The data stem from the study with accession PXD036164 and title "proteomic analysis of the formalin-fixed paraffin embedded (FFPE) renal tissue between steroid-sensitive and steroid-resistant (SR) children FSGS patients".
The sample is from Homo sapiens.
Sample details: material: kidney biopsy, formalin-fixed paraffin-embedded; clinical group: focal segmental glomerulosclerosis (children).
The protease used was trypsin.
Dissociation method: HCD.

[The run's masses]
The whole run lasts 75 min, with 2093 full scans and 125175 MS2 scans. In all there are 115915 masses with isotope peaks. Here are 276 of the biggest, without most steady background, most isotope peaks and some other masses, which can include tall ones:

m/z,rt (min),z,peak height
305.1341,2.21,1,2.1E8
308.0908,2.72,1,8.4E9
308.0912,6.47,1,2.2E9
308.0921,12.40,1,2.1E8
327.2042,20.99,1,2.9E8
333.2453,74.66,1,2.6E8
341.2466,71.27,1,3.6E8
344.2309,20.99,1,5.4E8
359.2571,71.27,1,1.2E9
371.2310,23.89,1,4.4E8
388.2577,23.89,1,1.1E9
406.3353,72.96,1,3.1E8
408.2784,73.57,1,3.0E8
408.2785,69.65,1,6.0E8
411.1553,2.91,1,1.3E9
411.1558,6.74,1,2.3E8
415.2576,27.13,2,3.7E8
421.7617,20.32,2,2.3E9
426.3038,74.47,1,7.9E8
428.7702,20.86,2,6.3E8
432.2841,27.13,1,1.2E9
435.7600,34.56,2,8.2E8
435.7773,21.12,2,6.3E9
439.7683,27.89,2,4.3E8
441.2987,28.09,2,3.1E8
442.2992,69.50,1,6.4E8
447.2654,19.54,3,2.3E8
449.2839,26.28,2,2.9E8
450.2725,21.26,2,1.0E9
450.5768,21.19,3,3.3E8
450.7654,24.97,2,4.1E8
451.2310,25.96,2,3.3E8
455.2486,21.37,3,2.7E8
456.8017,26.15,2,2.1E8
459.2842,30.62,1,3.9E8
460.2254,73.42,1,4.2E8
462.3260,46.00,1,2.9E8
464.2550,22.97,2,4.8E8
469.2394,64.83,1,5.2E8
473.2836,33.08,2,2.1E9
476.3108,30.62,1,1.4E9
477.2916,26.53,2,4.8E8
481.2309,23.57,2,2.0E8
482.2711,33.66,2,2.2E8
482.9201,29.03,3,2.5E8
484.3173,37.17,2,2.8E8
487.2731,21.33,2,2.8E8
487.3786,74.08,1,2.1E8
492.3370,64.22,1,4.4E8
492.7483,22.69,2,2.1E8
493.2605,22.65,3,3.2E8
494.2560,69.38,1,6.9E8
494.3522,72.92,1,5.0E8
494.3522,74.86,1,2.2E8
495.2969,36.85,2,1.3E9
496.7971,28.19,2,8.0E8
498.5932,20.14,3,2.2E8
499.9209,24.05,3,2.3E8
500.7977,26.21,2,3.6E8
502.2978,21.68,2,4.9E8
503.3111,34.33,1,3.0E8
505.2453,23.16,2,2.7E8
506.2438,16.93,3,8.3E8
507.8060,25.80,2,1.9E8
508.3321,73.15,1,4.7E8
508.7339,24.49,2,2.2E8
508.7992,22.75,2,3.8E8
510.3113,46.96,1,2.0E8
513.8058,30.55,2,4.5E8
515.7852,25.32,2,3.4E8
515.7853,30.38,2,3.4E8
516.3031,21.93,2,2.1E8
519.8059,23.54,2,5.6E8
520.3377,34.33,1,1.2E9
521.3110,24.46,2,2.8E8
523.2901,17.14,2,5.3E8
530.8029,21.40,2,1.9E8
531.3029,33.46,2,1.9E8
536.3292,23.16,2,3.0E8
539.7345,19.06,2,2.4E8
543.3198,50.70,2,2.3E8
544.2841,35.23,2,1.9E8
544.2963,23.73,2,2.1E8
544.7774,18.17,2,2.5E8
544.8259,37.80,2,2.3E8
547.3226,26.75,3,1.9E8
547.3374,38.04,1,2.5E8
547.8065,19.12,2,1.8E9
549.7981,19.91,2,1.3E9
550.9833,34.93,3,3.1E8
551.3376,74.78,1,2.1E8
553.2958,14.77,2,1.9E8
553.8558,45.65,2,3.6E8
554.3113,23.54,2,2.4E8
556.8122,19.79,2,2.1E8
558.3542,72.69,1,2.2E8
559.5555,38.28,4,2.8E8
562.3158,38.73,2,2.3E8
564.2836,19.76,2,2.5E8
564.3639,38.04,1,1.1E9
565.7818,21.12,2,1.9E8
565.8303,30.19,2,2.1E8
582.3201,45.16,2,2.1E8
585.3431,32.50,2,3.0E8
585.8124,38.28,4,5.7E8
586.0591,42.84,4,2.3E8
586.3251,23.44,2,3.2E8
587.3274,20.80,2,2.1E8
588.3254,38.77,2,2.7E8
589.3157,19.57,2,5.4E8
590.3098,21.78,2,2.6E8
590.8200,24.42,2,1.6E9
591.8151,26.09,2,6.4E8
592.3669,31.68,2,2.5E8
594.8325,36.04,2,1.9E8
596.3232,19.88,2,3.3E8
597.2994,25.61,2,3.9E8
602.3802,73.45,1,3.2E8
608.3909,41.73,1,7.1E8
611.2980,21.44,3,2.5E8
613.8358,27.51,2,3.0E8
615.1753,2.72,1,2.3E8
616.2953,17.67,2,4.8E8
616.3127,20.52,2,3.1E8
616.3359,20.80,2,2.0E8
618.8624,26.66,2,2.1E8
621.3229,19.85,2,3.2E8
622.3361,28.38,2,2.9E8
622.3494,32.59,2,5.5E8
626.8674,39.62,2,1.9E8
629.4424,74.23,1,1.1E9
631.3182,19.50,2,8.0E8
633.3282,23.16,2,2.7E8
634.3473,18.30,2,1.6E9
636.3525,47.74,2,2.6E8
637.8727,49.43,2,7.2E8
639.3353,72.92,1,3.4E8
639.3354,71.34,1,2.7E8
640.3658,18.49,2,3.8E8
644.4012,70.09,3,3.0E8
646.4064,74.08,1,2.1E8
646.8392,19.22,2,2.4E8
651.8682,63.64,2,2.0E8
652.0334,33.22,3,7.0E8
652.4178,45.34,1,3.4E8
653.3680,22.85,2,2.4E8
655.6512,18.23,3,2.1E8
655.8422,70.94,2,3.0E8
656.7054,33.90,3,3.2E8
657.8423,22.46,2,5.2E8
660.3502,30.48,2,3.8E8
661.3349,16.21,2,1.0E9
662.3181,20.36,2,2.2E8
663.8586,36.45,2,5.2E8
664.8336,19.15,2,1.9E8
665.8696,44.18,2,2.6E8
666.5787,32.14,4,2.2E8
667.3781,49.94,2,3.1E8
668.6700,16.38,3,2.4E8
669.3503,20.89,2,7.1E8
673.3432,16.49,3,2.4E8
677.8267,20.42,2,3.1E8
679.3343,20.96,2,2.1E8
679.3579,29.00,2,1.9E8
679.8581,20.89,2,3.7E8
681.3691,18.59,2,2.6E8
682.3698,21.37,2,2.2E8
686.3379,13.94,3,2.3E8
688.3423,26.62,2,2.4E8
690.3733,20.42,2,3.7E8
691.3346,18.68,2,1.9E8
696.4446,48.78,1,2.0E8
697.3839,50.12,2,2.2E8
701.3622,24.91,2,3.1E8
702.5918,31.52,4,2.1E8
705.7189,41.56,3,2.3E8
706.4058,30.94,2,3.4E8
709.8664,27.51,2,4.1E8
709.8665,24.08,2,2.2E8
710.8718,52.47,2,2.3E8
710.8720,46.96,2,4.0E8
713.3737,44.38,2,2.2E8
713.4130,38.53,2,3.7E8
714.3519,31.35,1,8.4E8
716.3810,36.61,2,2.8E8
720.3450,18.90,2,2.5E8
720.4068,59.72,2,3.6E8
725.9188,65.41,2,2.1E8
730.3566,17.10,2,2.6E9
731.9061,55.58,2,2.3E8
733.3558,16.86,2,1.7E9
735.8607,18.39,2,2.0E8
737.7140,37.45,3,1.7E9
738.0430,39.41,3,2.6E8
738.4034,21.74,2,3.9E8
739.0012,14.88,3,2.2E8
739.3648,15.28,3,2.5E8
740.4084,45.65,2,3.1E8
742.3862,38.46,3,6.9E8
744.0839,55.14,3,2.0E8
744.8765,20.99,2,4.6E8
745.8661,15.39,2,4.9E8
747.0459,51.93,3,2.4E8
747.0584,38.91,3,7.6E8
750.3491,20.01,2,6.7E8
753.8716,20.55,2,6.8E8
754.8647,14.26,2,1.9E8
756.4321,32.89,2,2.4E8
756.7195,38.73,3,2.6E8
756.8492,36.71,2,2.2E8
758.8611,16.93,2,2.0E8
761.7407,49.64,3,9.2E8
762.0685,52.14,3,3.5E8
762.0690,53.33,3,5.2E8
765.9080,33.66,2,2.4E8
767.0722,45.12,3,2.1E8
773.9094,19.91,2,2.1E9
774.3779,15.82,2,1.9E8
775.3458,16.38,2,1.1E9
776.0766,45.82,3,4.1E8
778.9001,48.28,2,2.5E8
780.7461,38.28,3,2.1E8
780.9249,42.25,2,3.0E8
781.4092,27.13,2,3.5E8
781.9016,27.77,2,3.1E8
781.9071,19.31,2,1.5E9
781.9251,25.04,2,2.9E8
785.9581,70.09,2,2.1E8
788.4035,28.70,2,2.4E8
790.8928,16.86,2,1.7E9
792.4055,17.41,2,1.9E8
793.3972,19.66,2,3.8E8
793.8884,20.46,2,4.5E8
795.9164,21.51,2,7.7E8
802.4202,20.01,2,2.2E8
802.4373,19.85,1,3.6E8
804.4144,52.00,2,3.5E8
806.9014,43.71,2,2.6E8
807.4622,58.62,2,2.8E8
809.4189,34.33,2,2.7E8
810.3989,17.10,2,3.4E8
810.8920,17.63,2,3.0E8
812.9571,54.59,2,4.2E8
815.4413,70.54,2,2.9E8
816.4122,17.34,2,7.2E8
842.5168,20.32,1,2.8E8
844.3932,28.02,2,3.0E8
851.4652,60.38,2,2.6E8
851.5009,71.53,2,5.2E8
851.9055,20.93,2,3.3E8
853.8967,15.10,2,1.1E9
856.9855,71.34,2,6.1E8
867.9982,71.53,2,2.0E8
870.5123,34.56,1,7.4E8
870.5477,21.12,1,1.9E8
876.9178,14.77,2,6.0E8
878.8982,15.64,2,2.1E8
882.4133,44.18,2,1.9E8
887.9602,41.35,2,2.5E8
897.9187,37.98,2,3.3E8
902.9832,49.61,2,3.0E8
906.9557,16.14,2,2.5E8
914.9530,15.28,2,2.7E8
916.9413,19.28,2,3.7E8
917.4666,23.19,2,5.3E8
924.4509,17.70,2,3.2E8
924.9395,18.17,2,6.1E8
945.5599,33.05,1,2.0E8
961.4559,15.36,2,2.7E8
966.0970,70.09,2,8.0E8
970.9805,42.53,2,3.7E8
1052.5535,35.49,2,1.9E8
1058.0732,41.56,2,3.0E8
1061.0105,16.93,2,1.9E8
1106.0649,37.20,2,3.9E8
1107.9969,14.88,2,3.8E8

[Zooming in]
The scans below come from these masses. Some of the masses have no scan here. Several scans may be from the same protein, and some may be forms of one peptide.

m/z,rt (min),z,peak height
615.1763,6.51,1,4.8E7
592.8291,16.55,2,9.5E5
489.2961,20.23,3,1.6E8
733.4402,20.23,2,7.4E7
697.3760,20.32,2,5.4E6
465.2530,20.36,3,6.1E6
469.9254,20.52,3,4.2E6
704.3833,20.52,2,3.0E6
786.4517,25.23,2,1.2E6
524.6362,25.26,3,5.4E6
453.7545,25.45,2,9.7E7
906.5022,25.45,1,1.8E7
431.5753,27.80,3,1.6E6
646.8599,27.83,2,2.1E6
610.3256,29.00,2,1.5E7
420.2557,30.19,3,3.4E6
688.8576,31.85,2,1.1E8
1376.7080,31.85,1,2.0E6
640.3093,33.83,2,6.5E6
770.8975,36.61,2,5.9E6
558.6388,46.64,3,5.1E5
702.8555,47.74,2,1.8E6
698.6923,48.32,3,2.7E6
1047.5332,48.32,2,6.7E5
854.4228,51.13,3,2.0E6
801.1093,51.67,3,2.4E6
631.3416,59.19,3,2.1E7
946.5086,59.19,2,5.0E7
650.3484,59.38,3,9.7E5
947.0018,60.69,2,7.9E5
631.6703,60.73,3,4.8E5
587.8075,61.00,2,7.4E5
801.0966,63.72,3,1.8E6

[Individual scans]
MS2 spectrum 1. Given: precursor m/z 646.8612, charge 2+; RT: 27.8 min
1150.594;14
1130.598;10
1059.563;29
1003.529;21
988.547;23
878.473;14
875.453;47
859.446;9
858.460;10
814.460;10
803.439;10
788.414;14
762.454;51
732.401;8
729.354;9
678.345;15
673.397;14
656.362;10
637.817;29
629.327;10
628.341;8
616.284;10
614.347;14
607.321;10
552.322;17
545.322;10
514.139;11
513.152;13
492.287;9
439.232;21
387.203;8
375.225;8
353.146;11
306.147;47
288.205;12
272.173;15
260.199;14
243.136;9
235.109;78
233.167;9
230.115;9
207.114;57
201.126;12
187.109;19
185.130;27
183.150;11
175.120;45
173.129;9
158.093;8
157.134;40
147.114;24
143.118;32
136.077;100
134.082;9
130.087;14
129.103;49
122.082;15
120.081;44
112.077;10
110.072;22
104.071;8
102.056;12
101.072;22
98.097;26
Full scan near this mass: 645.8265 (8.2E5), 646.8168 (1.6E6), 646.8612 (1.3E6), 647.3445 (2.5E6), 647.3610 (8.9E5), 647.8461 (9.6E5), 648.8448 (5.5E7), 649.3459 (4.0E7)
Annotation:
y1 +R: 175.120
y2 +P: 272.173
y6: 732.401
y7 +A: 803.439
y9 +AE: 1003.529
y10 +F: 1150.594
y1-NH3: 158.093
Imm-E: 102.056
Imm-F: 120.081
What it could be:
1. K(me)FAEAFEAIPR - 40%
2. anything else - 60%

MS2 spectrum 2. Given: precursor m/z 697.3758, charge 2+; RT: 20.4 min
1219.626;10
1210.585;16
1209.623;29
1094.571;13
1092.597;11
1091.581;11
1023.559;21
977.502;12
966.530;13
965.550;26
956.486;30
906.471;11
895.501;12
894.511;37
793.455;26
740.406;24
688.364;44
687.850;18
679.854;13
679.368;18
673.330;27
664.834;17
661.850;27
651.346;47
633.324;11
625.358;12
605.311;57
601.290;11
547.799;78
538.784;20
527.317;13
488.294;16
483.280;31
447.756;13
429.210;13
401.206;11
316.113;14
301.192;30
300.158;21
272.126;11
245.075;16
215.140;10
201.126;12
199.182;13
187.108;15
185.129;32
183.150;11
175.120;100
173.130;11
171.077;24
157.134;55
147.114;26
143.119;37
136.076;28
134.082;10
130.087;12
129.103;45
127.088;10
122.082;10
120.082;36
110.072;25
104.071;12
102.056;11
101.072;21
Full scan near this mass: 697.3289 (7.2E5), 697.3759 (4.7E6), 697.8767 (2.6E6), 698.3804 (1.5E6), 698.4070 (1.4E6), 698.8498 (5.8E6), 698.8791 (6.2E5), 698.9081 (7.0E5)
Annotation:
y1 +R: 175.120
y4 +ALE: 488.294
y5 +Y: 651.346
y6 +K(me): 793.455
y7 +T: 894.511
y7²⁺: 447.756
y8 +A: 965.550
y8²⁺: 483.280
y9 +E: 1094.571
y9²⁺: 547.799
y10 +D: 1209.623
y10²⁺: 605.311
y11²⁺ +L: 661.850
b2 +AL: 185.129
b3 +D: 300.158
b6 +EAT: 601.290
b8 +K(me)Y: 906.471
b9 +A: 977.502
b11 +LE: 1219.626
y5-H2O: 633.324
y9-H2O²⁺: 538.784
a2: 157.134
parent-H2O²⁺: 688.364
Imm-E: 102.056
Imm-Y: 136.076
What it could be:
1. ALDEATK(me)YALER - 90%

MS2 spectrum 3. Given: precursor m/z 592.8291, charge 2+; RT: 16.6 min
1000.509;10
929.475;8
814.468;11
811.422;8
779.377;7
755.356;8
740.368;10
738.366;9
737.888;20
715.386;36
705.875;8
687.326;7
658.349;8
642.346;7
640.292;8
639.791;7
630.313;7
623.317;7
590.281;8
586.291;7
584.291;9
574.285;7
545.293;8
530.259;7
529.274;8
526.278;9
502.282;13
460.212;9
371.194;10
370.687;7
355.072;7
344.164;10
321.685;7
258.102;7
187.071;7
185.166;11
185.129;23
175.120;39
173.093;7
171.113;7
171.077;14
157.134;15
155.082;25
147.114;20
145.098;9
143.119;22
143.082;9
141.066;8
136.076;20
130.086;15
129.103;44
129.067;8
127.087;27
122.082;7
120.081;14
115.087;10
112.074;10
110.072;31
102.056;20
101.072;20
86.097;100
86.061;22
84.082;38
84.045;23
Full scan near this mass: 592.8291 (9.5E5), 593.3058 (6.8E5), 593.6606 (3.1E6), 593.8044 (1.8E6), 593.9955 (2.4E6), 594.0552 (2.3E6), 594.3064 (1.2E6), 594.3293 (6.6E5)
Annotation:
y1 +R: 175.120
y5: 502.282
y7 +GK(fo): 715.386
y8 +V: 814.468
y9 +D: 929.475
y10 +A: 1000.509
b2 +LA: 185.129
b4 +AD: 371.194
b9: 811.422
a2: 157.134
Imm-Q-NH3: 84.045
Imm-L/I: 86.097
Imm-Q: 101.072
What it could be:
1. LAADVGK(fo)GAAQR - 90%

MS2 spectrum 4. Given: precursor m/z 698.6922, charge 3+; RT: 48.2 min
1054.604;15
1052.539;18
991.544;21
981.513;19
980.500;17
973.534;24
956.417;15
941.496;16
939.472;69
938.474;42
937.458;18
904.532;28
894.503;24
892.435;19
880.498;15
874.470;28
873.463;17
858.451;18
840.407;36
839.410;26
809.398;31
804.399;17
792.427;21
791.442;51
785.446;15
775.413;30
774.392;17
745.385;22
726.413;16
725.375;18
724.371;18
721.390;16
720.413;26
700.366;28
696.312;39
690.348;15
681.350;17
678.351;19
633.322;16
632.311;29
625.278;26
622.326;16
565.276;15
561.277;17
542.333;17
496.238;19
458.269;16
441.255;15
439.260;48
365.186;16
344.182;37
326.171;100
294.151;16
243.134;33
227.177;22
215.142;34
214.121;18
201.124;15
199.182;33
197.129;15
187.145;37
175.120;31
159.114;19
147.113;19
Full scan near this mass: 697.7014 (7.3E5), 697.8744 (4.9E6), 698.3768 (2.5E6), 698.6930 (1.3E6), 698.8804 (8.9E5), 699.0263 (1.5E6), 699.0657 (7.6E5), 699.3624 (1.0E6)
Annotation:
y1 +K: 147.113
y2 +M(ox): 294.151
y3 +A: 365.186
y4 +M: 496.238
y5 +E: 625.278
y6 +A: 696.312
y7 +L: 809.398
y8 +M(ox): 956.417
b2 +LL: 227.177
b6: 720.413
b7 +A: 791.442
b8 +I: 904.532
b9 +S: 991.544
y5-CH4SO: 561.277
y6-CH4SO: 632.311
b9-H2O: 973.534
b16-NH3²⁺: 892.435
a2: 199.182
What it could be:
1. LLVEHQAISFM(ox)LAEMAM(ox)K - 98%

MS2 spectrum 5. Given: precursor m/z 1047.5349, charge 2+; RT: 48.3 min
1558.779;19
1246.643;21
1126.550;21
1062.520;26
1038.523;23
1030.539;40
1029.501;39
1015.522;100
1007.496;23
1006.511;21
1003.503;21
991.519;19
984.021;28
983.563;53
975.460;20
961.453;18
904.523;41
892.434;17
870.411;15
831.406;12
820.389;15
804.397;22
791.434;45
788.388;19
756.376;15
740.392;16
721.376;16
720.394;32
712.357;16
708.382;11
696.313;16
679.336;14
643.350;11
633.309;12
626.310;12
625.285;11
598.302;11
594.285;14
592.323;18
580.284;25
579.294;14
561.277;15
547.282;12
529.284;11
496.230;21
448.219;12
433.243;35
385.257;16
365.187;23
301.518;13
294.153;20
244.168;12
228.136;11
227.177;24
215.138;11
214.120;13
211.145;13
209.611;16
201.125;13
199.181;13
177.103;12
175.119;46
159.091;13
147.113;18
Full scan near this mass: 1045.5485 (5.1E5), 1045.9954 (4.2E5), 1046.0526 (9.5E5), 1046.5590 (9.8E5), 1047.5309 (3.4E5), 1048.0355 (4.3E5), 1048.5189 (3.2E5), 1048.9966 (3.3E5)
The same neutral mass as scan 4, at another charge and at about the same time. Recurring here: that scan's b2, b7, b8, y1, y2, y3, y4 and y6.
Annotation:
y1 +K: 147.113
y2 +M(ox): 294.153
y3 +A: 365.187
y4 +M: 496.230
y6 +AE: 696.313
y14²⁺: 820.389
b2 +LL: 227.177
b6: 720.394
b7 +A: 791.434
b8 +I: 904.523
y5-CH4SO: 561.277
y14-CH4SO²⁺: 788.388
b16-NH3²⁺: 892.434
a2: 199.181
parent-H2O²⁺: 1038.523
What it could be:
1. LLVEHQAISFM(ox)LAEMAM(ox)K - 98%

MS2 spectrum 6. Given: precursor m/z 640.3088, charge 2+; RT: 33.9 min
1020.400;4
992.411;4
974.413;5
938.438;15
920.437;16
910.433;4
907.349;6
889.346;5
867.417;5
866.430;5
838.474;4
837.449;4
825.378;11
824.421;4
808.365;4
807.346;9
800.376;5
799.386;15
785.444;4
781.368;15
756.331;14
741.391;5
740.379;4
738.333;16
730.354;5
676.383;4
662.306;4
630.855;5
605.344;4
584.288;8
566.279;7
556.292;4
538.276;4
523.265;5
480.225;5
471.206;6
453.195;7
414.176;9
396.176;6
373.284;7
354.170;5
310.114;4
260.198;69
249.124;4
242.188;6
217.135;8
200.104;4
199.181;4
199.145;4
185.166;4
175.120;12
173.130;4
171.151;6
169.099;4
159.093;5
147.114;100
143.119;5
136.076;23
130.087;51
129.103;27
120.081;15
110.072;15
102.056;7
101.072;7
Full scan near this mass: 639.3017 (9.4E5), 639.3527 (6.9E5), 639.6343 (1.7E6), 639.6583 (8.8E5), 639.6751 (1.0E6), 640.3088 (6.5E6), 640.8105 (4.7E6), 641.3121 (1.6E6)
Annotation:
y1 +K: 147.114
y2 +I: 260.198
y3 +I: 373.284
y8: 866.430
b3 +EFH: 414.176
b4 +G: 471.206
b5 +L: 584.288
b7 +GD: 756.331
b9 +C(triox)I: 1020.400
y1-H2O: 129.103
y1-NH3: 130.087
y2-H2O: 242.188
b4-H2O: 453.195
b5-H2O: 566.279
b7-H2O: 738.333
a1: 102.056
a2: 249.124
a5: 556.292
Imm-H: 110.072
Imm-F: 120.081
What it could be:
1. EFHGLGDC(triox)IIK - 90%

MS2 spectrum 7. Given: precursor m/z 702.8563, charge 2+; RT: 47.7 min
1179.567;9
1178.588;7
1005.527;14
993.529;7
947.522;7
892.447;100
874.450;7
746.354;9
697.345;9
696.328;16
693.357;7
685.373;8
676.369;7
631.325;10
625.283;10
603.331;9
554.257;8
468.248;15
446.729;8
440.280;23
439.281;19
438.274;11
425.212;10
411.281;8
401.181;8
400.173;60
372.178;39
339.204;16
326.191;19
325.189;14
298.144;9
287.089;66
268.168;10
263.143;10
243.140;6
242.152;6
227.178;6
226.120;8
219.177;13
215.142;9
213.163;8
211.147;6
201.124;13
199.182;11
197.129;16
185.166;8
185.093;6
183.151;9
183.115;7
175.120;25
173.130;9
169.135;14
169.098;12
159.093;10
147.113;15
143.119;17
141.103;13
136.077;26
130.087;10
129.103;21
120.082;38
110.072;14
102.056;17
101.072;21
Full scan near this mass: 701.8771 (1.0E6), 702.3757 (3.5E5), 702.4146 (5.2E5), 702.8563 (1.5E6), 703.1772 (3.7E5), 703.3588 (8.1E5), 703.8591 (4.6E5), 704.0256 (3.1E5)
Annotation:
y1 +K: 147.113
y5: 625.283
y6 +A: 696.328
y8 +PV: 892.447
y8²⁺: 446.729
y9 +I: 1005.527
b2 +(fo)-EE: 287.089
b3 +I: 400.173
y1-H2O: 129.103
y1-NH3: 130.087
a3: 372.178
internal-VAA: 242.152
internal-PVA: 268.168
internal-PVAA: 339.204
internal-PVAAE: 468.248
Imm-E: 102.056
Imm-Y: 136.077
What it could be:
1. (fo)-EEIIPVAAEYDK - 90%

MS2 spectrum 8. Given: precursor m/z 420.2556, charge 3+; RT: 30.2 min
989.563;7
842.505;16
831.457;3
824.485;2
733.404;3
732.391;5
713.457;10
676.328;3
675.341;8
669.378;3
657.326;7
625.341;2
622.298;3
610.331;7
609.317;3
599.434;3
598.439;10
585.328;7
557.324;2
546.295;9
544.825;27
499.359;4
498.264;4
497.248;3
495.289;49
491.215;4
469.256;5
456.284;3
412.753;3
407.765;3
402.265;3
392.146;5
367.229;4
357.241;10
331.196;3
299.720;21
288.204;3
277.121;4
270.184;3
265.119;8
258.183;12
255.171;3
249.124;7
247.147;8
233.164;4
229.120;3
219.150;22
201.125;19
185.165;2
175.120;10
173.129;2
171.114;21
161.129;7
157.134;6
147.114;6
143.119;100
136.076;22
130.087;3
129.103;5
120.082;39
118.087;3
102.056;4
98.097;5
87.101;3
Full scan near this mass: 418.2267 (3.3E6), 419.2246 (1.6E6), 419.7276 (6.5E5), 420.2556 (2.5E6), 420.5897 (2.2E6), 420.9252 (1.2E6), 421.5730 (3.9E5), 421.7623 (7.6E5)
Annotation:
y1 +K: 147.114
y4 +K(me2)VP: 499.359
y5 +V: 598.439
y5²⁺: 299.720
y6 +D: 713.457
y7 +E: 842.505
y8 +F: 989.563
y8²⁺: 495.289
y9²⁺ +V: 544.825
b2 +GI: 171.114
b3 +V: 270.184
b5 +FE: 546.295
y1-H2O: 129.103
y1-NH3: 130.087
y7-H2O: 824.485
y7-H2O²⁺: 412.753
a2: 143.119
internal-VF-CO: 219.150
internal-VF: 247.147
internal-FE-CO: 249.124
internal-FE: 277.121
internal-FED: 392.146
internal-VFED: 491.215
Imm-E: 102.056
Imm-F: 120.082
What it could be:
1. GIVFEDVK(me2)VPK - 80%
2. anything else - 20%

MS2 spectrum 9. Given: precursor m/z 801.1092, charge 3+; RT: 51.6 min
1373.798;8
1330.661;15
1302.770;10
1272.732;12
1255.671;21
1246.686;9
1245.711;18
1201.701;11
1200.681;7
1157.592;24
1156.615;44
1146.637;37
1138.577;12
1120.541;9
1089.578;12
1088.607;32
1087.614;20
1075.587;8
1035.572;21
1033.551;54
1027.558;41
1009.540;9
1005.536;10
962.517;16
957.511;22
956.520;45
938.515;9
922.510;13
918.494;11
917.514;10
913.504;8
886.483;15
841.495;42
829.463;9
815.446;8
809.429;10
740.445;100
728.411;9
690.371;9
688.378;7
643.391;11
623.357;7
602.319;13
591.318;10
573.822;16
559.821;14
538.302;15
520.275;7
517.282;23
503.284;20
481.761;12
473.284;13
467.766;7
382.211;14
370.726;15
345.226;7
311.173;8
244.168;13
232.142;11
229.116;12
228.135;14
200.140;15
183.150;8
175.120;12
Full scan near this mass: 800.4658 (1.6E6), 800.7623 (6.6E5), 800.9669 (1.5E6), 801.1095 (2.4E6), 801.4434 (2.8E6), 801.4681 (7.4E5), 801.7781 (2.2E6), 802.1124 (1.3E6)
Annotation:
y1 +R: 175.120
y2 +G: 232.142
y3 +I: 345.226
y4 +Q: 473.284
y6 +GI: 643.391
y7 +P: 740.445
y7²⁺: 370.726
y8 +T: 841.495
y9 +D: 956.520
y10 +A: 1027.558
y12 +VE: 1255.671
b7: 728.411
b8 +T: 829.463
b9 +G: 886.483
b10 +F: 1033.551
b10²⁺: 517.282
b11 +I: 1146.637
b11²⁺: 573.822
b12 +V: 1245.711
b12²⁺: 623.357
y9-H2O: 938.515
y10-H2O: 1009.540
What it could be:
1. APANK(me2)AFTGFIVEADTPGIQIGR - 60%
2. anything else - 40%

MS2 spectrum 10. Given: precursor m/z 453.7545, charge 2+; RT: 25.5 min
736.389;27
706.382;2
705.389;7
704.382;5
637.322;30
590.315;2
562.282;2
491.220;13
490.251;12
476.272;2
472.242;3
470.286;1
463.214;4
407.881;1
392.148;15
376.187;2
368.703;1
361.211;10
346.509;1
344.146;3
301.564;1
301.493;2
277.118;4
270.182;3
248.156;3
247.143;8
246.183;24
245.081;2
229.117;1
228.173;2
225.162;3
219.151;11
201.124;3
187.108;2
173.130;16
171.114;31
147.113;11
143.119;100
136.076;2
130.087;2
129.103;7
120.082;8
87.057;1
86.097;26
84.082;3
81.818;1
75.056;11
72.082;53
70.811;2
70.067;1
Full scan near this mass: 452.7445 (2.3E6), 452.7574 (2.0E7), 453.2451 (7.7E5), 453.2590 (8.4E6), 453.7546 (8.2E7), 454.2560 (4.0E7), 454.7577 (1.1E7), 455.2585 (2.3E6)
Annotation:
y1 +K: 147.113
y2 +V: 246.183
y3 +D: 361.211
y4 +E: 490.251
y5 +F: 637.322
y6 +V: 736.389
y6²⁺: 368.703
b2 +GI: 171.114
b3 +V: 270.182
y1-H2O: 129.103
y1-NH3: 130.087
y2-H2O: 228.173
y4-H2O: 472.242
a2: 143.119
internal-VF-CO: 219.151
internal-VF: 247.143
internal-FE: 277.118
internal-EDV: 344.146
internal-VFE: 376.187
internal-FED: 392.148
internal-VFED: 491.220
Imm-V: 72.082
Imm-K-NH3: 84.082
Imm-L/I: 86.097
Imm-F: 120.082
What it could be:
1. GIVFEDVK - 99%

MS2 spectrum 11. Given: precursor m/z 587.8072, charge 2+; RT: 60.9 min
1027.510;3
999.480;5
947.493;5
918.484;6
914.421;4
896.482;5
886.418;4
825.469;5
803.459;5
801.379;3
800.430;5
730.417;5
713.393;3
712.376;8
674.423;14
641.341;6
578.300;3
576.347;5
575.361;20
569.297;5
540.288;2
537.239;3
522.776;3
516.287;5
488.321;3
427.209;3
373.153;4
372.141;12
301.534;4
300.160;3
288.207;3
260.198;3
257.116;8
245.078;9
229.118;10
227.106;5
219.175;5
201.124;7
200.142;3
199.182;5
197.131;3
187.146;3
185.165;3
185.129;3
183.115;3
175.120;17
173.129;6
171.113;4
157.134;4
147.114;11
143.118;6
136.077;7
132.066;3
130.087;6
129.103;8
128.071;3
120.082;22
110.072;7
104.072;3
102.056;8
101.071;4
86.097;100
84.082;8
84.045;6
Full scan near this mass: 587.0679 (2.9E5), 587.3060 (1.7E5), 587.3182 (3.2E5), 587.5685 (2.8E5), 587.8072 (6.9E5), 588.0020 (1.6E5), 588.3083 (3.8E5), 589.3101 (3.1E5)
Annotation:
y1 +R: 175.120
y2 +L: 288.207
y4 +SL: 488.321
y5 +S: 575.361
y6 +V: 674.423
y7 +E: 803.459
y8 +D: 918.484
y9²⁺ +I: 516.287
b2 +(fo)-DI: 257.116
b3 +D: 372.141
a2: 229.118
internal-SL-CO: 173.129
internal-SL-H2O: 183.115
internal-SL: 201.124
internal-DE: 245.078
Imm-E-H2O: 84.045
Imm-L/I: 86.097
Imm-E: 102.056
What it could be:
1. (fo)-DIDEVSSLLR - 85%
2. anything else - 15%

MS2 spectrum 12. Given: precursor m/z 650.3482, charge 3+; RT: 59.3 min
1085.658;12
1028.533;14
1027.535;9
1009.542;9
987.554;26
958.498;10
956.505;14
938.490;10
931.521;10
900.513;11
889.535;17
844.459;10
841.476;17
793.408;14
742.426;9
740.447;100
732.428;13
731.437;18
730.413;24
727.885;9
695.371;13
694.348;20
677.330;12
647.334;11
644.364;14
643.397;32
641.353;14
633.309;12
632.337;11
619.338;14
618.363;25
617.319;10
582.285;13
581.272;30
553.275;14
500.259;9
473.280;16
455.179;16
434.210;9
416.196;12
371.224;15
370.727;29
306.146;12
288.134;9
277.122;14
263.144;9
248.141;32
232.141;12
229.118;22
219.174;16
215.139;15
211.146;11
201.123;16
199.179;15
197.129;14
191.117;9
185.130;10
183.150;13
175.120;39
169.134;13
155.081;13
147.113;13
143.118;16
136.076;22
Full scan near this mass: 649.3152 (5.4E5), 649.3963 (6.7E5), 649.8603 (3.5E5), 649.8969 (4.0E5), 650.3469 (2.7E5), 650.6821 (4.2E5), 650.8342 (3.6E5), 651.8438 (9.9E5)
Annotation:
y1 +R: 175.120
y2 +G: 232.141
y4 +QI: 473.280
y6 +GI: 643.397
y7 +P: 740.447
y7²⁺: 370.727
y8 +T: 841.476
y9 +D: 956.505
y10 +A: 1027.535
b4: 434.210
b5 +F: 581.272
b6 +I: 694.348
y9-H2O: 938.490
y10-H2O: 1009.542
y12-H2O²⁺: 619.338
b4-H2O: 416.196
a2: 248.141
a5: 553.275
internal-FTG-H2O: 288.134
internal-FTG: 306.146
What it could be:
1. (cam)-AFTGFIVEADTPGIQIGR - 70%
2. anything else - 30%

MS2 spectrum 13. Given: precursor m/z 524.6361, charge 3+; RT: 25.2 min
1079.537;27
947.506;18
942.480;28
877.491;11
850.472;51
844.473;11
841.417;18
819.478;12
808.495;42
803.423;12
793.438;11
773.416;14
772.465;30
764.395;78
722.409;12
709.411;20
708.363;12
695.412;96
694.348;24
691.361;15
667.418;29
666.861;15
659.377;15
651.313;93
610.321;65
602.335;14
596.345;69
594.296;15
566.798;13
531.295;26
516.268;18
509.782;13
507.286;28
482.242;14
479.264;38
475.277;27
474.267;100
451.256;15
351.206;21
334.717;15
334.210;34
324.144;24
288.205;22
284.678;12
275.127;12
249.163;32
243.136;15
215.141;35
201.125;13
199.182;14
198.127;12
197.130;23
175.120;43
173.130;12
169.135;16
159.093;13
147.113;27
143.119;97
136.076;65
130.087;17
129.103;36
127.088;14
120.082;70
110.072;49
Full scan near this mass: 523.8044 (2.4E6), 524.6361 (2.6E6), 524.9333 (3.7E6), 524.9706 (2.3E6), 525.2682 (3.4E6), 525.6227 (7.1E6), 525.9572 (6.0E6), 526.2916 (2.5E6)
Annotation:
y1 +K: 147.113
y3 +GF: 351.206
y5 +GA: 479.264
y6 +D: 594.296
y7 +G: 651.313
y8 +I: 764.395
y9 +L: 877.491
y12²⁺ +ENV: 610.321
b2 +VP: 197.130
b5 +K(me2)EN: 596.345
b6 +V: 695.412
b7 +L: 808.495
y1-H2O: 129.103
y1-NH3: 130.087
b12-H2O²⁺: 602.335
a2: 169.135
a6: 667.418
Imm-F: 120.082
What it could be:
1. VPK(me2)ENVLIGDGAGFK - 85%
2. anything else - 15%

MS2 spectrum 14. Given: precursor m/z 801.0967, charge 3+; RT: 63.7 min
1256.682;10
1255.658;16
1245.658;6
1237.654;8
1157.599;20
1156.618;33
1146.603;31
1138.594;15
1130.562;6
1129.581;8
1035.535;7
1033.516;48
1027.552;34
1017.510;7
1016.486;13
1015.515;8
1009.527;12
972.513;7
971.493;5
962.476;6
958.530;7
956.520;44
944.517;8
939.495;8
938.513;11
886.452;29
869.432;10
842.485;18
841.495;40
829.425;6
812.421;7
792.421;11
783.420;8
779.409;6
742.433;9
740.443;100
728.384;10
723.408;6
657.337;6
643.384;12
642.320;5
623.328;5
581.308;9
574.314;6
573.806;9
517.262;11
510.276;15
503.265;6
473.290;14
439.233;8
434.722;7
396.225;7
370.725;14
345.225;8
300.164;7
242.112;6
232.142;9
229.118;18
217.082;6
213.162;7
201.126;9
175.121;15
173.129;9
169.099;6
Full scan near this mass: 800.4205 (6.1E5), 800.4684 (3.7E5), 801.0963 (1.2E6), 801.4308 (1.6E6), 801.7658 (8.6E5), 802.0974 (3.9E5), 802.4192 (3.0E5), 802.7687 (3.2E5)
Annotation:
y1 +R: 175.121
y2 +G: 232.142
y3 +I: 345.225
y4 +Q: 473.290
y6 +GI: 643.384
y7 +P: 740.443
y7²⁺: 370.725
y8 +T: 841.495
y9 +D: 956.520
y10 +A: 1027.552
y11 +E: 1156.618
y12 +V: 1255.658
b5: 510.276
b6 +A: 581.308
b7 +F: 728.384
b8 +T: 829.425
b9 +G: 886.452
b10 +F: 1033.516
b10²⁺: 517.262
b11 +I: 1146.603
b11²⁺: 573.806
b12 +V: 1245.658
b12²⁺: 623.328
y7-NH3: 723.408
y9-H2O: 938.513
y9-NH3: 939.495
y10-H2O: 1009.527
y11-H2O: 1138.594
y12-H2O: 1237.654
b9-NH3: 869.432
b9-H2O²⁺: 434.722
b10-H2O: 1015.515
b10-NH3: 1016.486
b11-NH3: 1129.581
a2: 169.099
internal-VE-CO: 201.126
internal-IV: 213.162
internal-DT: 217.082
internal-VE: 229.118
internal-PGIQ: 396.225
What it could be:
1. (fo)-APANKAFTGFIVEADTPGIQIGR - 70%
2. APANK(fo)AFTGFIVEADTPGIQIGR - 15%
3. anything else - 15%
The site of the modification is ambiguous.

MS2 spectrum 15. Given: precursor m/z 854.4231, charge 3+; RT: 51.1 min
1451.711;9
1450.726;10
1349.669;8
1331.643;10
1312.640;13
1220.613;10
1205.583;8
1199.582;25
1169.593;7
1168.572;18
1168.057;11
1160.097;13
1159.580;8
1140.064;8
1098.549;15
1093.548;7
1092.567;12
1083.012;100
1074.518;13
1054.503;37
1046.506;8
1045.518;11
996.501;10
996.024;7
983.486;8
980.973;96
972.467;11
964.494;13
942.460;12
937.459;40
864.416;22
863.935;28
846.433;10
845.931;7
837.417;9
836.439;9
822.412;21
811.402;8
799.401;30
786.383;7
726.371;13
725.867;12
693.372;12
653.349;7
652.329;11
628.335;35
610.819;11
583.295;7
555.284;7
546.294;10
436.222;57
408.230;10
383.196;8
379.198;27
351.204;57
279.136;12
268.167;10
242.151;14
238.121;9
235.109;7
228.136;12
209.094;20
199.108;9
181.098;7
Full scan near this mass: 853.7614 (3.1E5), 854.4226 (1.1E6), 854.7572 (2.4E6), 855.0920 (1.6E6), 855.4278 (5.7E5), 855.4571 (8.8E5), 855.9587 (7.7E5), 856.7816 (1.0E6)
Annotation:
y5: 546.294
y6 +F: 693.372
y7 +E: 822.412
y9 +QK(me): 1092.567
y10²⁺ +Q: 610.819
y11 +E: 1349.669
y12 +T: 1450.726
y12²⁺: 725.867
y13²⁺ +F: 799.401
y14²⁺ +E: 863.935
y15²⁺ +F: 937.459
y16²⁺ +S: 980.973
y17²⁺ +F: 1054.503
y18²⁺ +G: 1083.012
y20²⁺ +GL: 1168.057
y21³⁺ +P: 811.402
y16-NH3²⁺: 972.467
y17-H2O²⁺: 1045.518
y18-NH3²⁺: 1074.518
y20-NH3²⁺: 1159.580
b2-H2O: 209.094
b4-H2O: 379.198
b5-H2O: 436.222
b6-H2O: 583.295
a2: 199.108
internal-GLG: 228.136
internal-FS: 235.109
internal-PGL: 268.167
y12²⁺ iso1: 726.371
What it could be:
1. EPGLGFSFEFTEQQK(me)EFQATAR - 85%
2. anything else - 15%

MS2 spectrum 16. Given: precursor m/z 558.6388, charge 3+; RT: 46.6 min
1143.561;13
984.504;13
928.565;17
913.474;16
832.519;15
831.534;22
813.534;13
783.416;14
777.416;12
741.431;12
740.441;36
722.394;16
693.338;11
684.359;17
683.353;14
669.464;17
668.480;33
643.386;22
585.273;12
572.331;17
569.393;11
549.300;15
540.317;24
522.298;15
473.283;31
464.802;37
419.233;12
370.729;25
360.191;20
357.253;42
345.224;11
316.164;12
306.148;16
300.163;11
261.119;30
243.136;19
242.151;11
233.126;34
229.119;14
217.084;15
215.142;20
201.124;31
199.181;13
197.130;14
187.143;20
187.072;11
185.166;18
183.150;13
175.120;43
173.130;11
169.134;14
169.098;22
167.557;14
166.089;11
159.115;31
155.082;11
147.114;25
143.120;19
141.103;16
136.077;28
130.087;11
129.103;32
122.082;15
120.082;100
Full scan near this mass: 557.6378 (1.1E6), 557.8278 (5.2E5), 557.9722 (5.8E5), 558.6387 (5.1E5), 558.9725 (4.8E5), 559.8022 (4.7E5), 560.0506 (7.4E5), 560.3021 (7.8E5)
Annotation:
y1 +R: 175.120
y3 +IG: 345.224
y4 +Q: 473.283
y6 +GI: 643.386
y7 +P: 740.441
y7²⁺: 370.729
b3 +TGF: 306.148
b4 +I: 419.233
Imm-F: 120.082
What it could be:
1. TGFIVEADTPGIQIGR - 90%

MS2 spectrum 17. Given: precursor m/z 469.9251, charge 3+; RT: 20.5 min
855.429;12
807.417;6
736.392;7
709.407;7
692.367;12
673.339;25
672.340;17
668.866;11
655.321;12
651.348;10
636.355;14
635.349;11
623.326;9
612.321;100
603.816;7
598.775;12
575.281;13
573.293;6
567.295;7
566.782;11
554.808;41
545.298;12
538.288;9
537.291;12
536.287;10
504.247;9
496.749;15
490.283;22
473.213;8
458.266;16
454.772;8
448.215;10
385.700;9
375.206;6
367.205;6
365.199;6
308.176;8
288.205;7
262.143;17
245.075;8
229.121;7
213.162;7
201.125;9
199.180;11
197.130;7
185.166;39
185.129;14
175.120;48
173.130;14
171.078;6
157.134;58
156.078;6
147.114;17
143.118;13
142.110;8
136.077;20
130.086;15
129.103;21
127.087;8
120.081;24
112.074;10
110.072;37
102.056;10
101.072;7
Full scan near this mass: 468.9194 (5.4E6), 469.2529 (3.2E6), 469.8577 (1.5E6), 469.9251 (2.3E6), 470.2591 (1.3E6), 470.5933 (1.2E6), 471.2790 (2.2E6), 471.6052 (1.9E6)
Relative to scan 2, the neutral mass is about 14.02 Da heavier. The peaks in common include scan 2's b2, y1 and y5. Shifted by that mass, divided by the ion's charge: that scan's y7²⁺ to 454.772, y8²⁺ to 490.283, y9²⁺ to 554.808, y10²⁺ to 612.321, y11²⁺ to 668.866.
Annotation:
y1 +R: 175.120
y5: 651.348
y7²⁺ +TK(me2): 454.772
y8²⁺ +A: 490.283
y9²⁺ +E: 554.808
y10²⁺ +D: 612.321
y11²⁺ +L: 668.866
b2 +AL: 185.129
y10-NH3²⁺: 603.816
a2: 157.134
internal-EATK(me2): 458.266
Imm-E: 102.056
Imm-Y: 136.077
What it could be:
1. ALDEATK(me2)YALER - 85%
2. anything else - 15%

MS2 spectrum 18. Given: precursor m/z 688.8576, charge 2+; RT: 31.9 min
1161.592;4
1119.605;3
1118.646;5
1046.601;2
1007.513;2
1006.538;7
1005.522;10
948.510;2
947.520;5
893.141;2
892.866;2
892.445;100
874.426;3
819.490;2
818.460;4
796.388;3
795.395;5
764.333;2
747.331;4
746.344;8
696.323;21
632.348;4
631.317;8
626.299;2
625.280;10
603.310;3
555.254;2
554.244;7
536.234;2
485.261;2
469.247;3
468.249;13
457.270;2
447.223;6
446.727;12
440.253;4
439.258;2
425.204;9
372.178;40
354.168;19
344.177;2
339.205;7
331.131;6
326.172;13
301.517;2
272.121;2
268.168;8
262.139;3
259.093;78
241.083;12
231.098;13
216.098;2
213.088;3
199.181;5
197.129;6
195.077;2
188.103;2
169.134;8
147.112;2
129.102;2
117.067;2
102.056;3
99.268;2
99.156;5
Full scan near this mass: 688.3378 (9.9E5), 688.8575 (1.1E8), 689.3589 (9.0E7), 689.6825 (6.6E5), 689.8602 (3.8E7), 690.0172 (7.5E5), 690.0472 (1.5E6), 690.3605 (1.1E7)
Against scan 7, the neutral mass is about 28.00 Da lighter. Shared peaks include that scan's y1, y5, y6, y8, y8²⁺ and y9. Moved by the same mass: scan 7's b2 to 259.093, b3 to 372.178.
Annotation:
y1 +K: 147.112
y2 +D: 262.139
y3 +Y: 425.204
y4 +E: 554.244
y5 +A: 625.280
y6 +A: 696.323
y7 +V: 795.395
y8 +P: 892.445
y8²⁺: 446.727
y9 +I: 1005.522
b2 +EE: 259.093
b3 +I: 372.178
b4 +I: 485.261
y1-H2O: 129.102
y4-H2O: 536.234
y8-H2O: 874.426
b2-H2O: 241.083
b3-H2O: 354.168
a1: 102.056
a2: 231.098
a3: 344.177
a4: 457.270
internal-PV-CO: 169.134
internal-PV: 197.129
internal-PVA: 268.168
internal-PVAA: 339.205
internal-PVAAE: 468.249
What it could be:
1. EEIIPVAAEYDK - 99%

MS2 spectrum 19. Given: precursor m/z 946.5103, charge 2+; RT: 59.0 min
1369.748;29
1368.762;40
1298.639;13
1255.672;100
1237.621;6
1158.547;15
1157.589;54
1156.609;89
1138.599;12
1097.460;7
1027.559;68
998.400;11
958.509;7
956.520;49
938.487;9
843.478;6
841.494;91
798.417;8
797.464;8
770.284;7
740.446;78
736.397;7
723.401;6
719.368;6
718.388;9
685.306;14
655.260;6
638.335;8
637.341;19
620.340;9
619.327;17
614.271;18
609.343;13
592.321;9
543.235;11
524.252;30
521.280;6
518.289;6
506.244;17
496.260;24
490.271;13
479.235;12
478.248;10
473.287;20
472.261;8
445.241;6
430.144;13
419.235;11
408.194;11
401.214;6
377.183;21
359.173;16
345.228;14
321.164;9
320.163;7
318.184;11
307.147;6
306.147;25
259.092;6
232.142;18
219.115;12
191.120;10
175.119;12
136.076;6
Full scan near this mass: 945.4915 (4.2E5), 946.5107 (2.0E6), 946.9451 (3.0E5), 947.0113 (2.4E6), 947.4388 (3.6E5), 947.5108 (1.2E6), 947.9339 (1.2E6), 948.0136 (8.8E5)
Compared with scan 16, this peptide measures about 218.11 Da heavier. Recurring here: scan 16's y1, y3, y4 and y7. Shifted by that mass: scan 16's b3 to 524.252 (b5 here), b4 to 637.341 (b6 here).
Annotation:
y1 +R: 175.119
y2 +G: 232.142
y3 +I: 345.228
y4 +Q: 473.287
y7 +PGI: 740.446
y8 +T: 841.494
y9 +D: 956.520
y10 +A: 1027.559
y11 +E: 1156.609
y12 +V: 1255.672
y13 +I: 1368.762
b2 +AF: 219.115
b3 +T: 320.163
b4 +G: 377.183
b5 +F: 524.252
b6 +I: 637.341
b7 +V: 736.397
y11-H2O: 1138.599
b4-H2O: 359.173
b5-H2O: 506.244
b6-H2O: 619.327
b7-H2O: 718.388
a2: 191.120
a5: 496.260
a6: 609.343
internal-FTG: 306.147
internal-GFI: 318.184
What it could be:
1. AFTGFIVEADTPGIQIGR - 99%

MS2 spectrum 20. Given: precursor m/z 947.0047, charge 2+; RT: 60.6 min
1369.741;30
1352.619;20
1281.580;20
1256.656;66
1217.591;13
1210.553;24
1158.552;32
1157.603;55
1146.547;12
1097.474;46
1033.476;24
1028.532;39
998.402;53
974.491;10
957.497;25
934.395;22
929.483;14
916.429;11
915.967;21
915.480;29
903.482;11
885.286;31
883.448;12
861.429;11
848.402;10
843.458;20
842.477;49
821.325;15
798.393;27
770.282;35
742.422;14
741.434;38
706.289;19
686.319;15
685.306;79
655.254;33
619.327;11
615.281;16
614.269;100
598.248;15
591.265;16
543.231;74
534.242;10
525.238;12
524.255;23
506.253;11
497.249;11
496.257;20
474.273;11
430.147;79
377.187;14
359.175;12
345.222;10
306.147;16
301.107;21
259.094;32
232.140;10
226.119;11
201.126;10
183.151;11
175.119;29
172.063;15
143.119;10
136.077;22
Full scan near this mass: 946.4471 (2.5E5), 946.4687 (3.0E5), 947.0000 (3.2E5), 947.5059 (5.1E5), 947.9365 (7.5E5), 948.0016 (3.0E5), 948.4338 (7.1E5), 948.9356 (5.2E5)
Relative to scan 19, this peptide measures about 0.99 Da heavier. The peaks in common include scan 19's b4, b5, y1, y2 and y3. Shifted by that mass: that scan's y4 to 474.273, y7 to 741.434, y8 to 842.477, y9 to 957.497, y10 to 1028.532.
Annotation:
y1 +R: 175.119
y2 +G: 232.140
y3 +I: 345.222
y4 +Q(deam): 474.273
y7 +PGI: 741.434
y8 +T: 842.477
y9 +D: 957.497
y10 +A: 1028.532
y11 +E: 1157.603
y12 +V: 1256.656
y13 +I: 1369.741
b4: 377.187
b5 +F: 524.255
y10-NH3²⁺: 506.253
b4-H2O: 359.175
b6-H2O: 619.327
a5: 496.257
internal-FTG: 306.147
What it could be:
1. AFTGFIVEADTPGIQ(deam)IGR - 98%

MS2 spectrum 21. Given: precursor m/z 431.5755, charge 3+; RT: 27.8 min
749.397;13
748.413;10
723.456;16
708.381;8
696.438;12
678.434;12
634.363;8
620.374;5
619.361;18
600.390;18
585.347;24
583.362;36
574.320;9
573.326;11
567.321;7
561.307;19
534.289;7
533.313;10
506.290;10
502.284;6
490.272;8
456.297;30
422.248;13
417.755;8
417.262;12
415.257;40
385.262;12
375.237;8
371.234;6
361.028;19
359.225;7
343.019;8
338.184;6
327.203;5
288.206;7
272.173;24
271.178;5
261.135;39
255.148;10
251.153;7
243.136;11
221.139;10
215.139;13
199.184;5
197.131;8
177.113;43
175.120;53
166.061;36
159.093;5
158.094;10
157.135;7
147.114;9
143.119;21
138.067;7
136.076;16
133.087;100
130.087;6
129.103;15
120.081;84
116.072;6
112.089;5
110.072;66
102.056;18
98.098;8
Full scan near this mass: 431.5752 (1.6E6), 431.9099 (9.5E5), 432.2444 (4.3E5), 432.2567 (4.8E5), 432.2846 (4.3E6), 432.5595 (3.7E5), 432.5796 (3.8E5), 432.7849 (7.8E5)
Annotation:
y1 +R: 175.120
y2 +P: 272.173
y3 +I: 385.262
y4 +A: 456.297
y5 +E: 585.347
b4: 490.272
b5 +A: 561.307
b6 +F: 708.381
y1-NH3: 158.094
y2-NH3: 255.148
y5-H2O: 567.321
a5: 533.313
Imm-E: 102.056
Imm-R-NH3: 112.089
Imm-F: 120.081
What it could be:
1. K(me)FAEAFEAIPR - 70%
2. KFAE(me)AFEAIPR - 20%
The site of the modification is ambiguous.

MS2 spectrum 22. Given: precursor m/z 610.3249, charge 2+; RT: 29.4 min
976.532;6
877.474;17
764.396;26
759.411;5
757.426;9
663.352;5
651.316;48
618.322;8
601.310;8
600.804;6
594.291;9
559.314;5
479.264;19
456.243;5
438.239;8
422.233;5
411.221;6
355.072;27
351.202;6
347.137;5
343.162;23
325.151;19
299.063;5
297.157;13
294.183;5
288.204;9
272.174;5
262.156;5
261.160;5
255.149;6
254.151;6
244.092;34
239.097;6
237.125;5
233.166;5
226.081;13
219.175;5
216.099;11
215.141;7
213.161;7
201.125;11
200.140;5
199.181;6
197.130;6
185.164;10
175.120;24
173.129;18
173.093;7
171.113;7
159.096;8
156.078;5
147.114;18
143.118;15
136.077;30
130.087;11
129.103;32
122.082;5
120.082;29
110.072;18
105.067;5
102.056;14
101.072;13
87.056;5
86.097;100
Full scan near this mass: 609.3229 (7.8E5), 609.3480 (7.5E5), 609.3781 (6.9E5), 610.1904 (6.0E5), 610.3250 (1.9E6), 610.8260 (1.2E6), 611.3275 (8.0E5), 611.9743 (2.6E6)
Against scan 13, this peptide measures about 352.25 Da lighter. Shared peaks include that scan's y1, y3, y5, y6, y7, y8 and y9. Shifted by that mass: scan 13's b5 to 244.092 (b2 here), b6 to 343.162 (b3 here), b7 to 456.243 (b4 here).
Annotation:
y1 +K: 147.114
y2 +F: 294.183
y3 +G: 351.202
y4 +A: 422.233
y5 +G: 479.264
y6 +D: 594.291
y7 +G: 651.316
y8 +I: 764.396
y9 +L: 877.474
y10 +V: 976.532
b2 +EN: 244.092
b3 +V: 343.162
b4 +L: 456.243
y1-H2O: 129.103
y1-NH3: 130.087
b2-H2O: 226.081
b3-H2O: 325.151
b4-H2O: 438.239
a1: 102.056
a2: 216.099
parent-H2O²⁺: 601.310
internal-IG-CO: 143.118
internal-IG: 171.113
internal-VL-CO: 185.164
internal-VL: 213.161
Imm-L/I: 86.097
Imm-N: 87.056
Imm-F: 120.082
What it could be:
1. ENVLIGDGAGFK - 99%

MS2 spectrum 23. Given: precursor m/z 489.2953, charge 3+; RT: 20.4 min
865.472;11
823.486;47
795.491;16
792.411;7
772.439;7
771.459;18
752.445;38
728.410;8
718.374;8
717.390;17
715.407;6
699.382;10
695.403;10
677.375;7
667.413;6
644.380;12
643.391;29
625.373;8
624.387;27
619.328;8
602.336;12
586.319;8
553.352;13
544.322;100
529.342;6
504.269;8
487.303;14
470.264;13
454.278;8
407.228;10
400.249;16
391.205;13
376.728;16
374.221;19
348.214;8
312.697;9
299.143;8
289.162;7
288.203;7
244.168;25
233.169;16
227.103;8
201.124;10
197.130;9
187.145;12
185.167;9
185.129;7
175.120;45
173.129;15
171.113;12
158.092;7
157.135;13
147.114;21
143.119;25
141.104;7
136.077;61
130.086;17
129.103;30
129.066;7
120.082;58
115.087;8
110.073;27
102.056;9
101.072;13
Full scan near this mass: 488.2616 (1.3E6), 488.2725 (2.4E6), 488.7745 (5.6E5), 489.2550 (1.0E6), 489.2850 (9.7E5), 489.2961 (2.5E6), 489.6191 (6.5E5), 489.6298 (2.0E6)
Annotation:
y1 +R: 175.120
y3 +AQ: 374.221
y4 +L: 487.303
y5 +G: 544.322
y6 +V: 643.391
y8 +GA: 771.459
b4: 454.278
b5 +V: 553.352
b6 +A: 624.387
b6²⁺: 312.697
b7²⁺ +A: 348.214
b8 +G: 752.445
b8²⁺: 376.728
b9 +A: 823.486
y1-NH3: 158.092
a9: 795.491
Imm-Q: 101.072
What it could be:
1. TRPVVAAGAVGLAQR - 99%

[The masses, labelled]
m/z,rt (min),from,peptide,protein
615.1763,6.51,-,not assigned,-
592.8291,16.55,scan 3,LAADVGK(fo)GAAQR,SLC25A4
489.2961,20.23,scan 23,TRPVVAAGAVGLAQR,ACADM
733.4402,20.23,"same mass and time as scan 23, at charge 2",TRPVVAAGAVGLAQR,ACADM
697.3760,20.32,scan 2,ALDEATK(me)YALER,ACADM
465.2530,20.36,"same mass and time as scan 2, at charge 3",ALDEATK(me)YALER,ACADM
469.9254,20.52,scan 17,ALDEATK(me2)YALER,ACADM
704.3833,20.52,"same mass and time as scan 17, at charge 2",ALDEATK(me2)YALER,ACADM
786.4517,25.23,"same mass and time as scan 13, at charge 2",VPK(me2)ENVLIGDGAGFK,ACADM
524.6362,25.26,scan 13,VPK(me2)ENVLIGDGAGFK,ACADM
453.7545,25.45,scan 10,GIVFEDVK,ACADM
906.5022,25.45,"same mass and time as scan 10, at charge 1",GIVFEDVK,ACADM
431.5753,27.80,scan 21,K(me)FAEAFEAIPR (site uncertain),CCT8
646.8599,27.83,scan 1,K(me)FAEAFEAIPR (only a guess),"CCT8, if the peptide is right"
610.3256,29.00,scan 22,ENVLIGDGAGFK,ACADM
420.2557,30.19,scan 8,GIVFEDVK(me2)VPK (uncertain),"ACADM, if the peptide is right"
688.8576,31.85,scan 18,EEIIPVAAEYDK,ACADM
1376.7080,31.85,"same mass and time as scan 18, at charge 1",EEIIPVAAEYDK,ACADM
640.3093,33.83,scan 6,EFHGLGDC(triox)IIK,SLC25A4
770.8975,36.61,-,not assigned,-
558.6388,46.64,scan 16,TGFIVEADTPGIQIGR,ACADM
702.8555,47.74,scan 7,(fo)-EEIIPVAAEYDK,ACADM
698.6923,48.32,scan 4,LLVEHQAISFM(ox)LAEMAM(ox)K,ACADM
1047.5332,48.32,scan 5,LLVEHQAISFM(ox)LAEMAM(ox)K,ACADM
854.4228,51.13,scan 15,EPGLGFSFEFTEQQK(me)EFQATAR,ACADM
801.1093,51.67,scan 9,APANK(me2)AFTGFIVEADTPGIQIGR (uncertain),"ACADM, if the peptide is right"
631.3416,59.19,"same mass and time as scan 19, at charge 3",AFTGFIVEADTPGIQIGR,ACADM
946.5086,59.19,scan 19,AFTGFIVEADTPGIQIGR,ACADM
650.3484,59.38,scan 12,(cam)-AFTGFIVEADTPGIQIGR (uncertain),"ACADM, if the peptide is right"
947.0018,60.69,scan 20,AFTGFIVEADTPGIQ(deam)IGR,ACADM
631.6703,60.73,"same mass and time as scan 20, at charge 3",AFTGFIVEADTPGIQ(deam)IGR,ACADM
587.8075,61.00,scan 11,(fo)-DIDEVSSLLR,CCT8
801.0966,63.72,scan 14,(fo)-APANKAFTGFIVEADTPGIQIGR (site uncertain),ACADM

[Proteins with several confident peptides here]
- Scans 2, 4, 5, 7, 10, 13, 14, 15, 16, 17, 18, 19, 20, 22 and 23: 11 peptides of Medium-chain specific acyl-CoA dehydrogenase, mitochondrial (ACADM, P11310). These scans cover residues 32-53, 58-69, 213-235, 249-271, 280-306 and 312-329 of its 421 residues. Scans 8, 9 and 12 may belong here too.
- Scans 3 and 6: 2 peptides of ADP/ATP translocase 1 (SLC25A4, P12235). These scans cover residues 141-163 of its 298 residues.
- Scans 11 and 21: 2 peptides of T-complex protein 1 subunit theta (CCT8, P50990). These scans cover residues 156-165 and 440-450 of its 548 residues. Scan 1 may belong here too.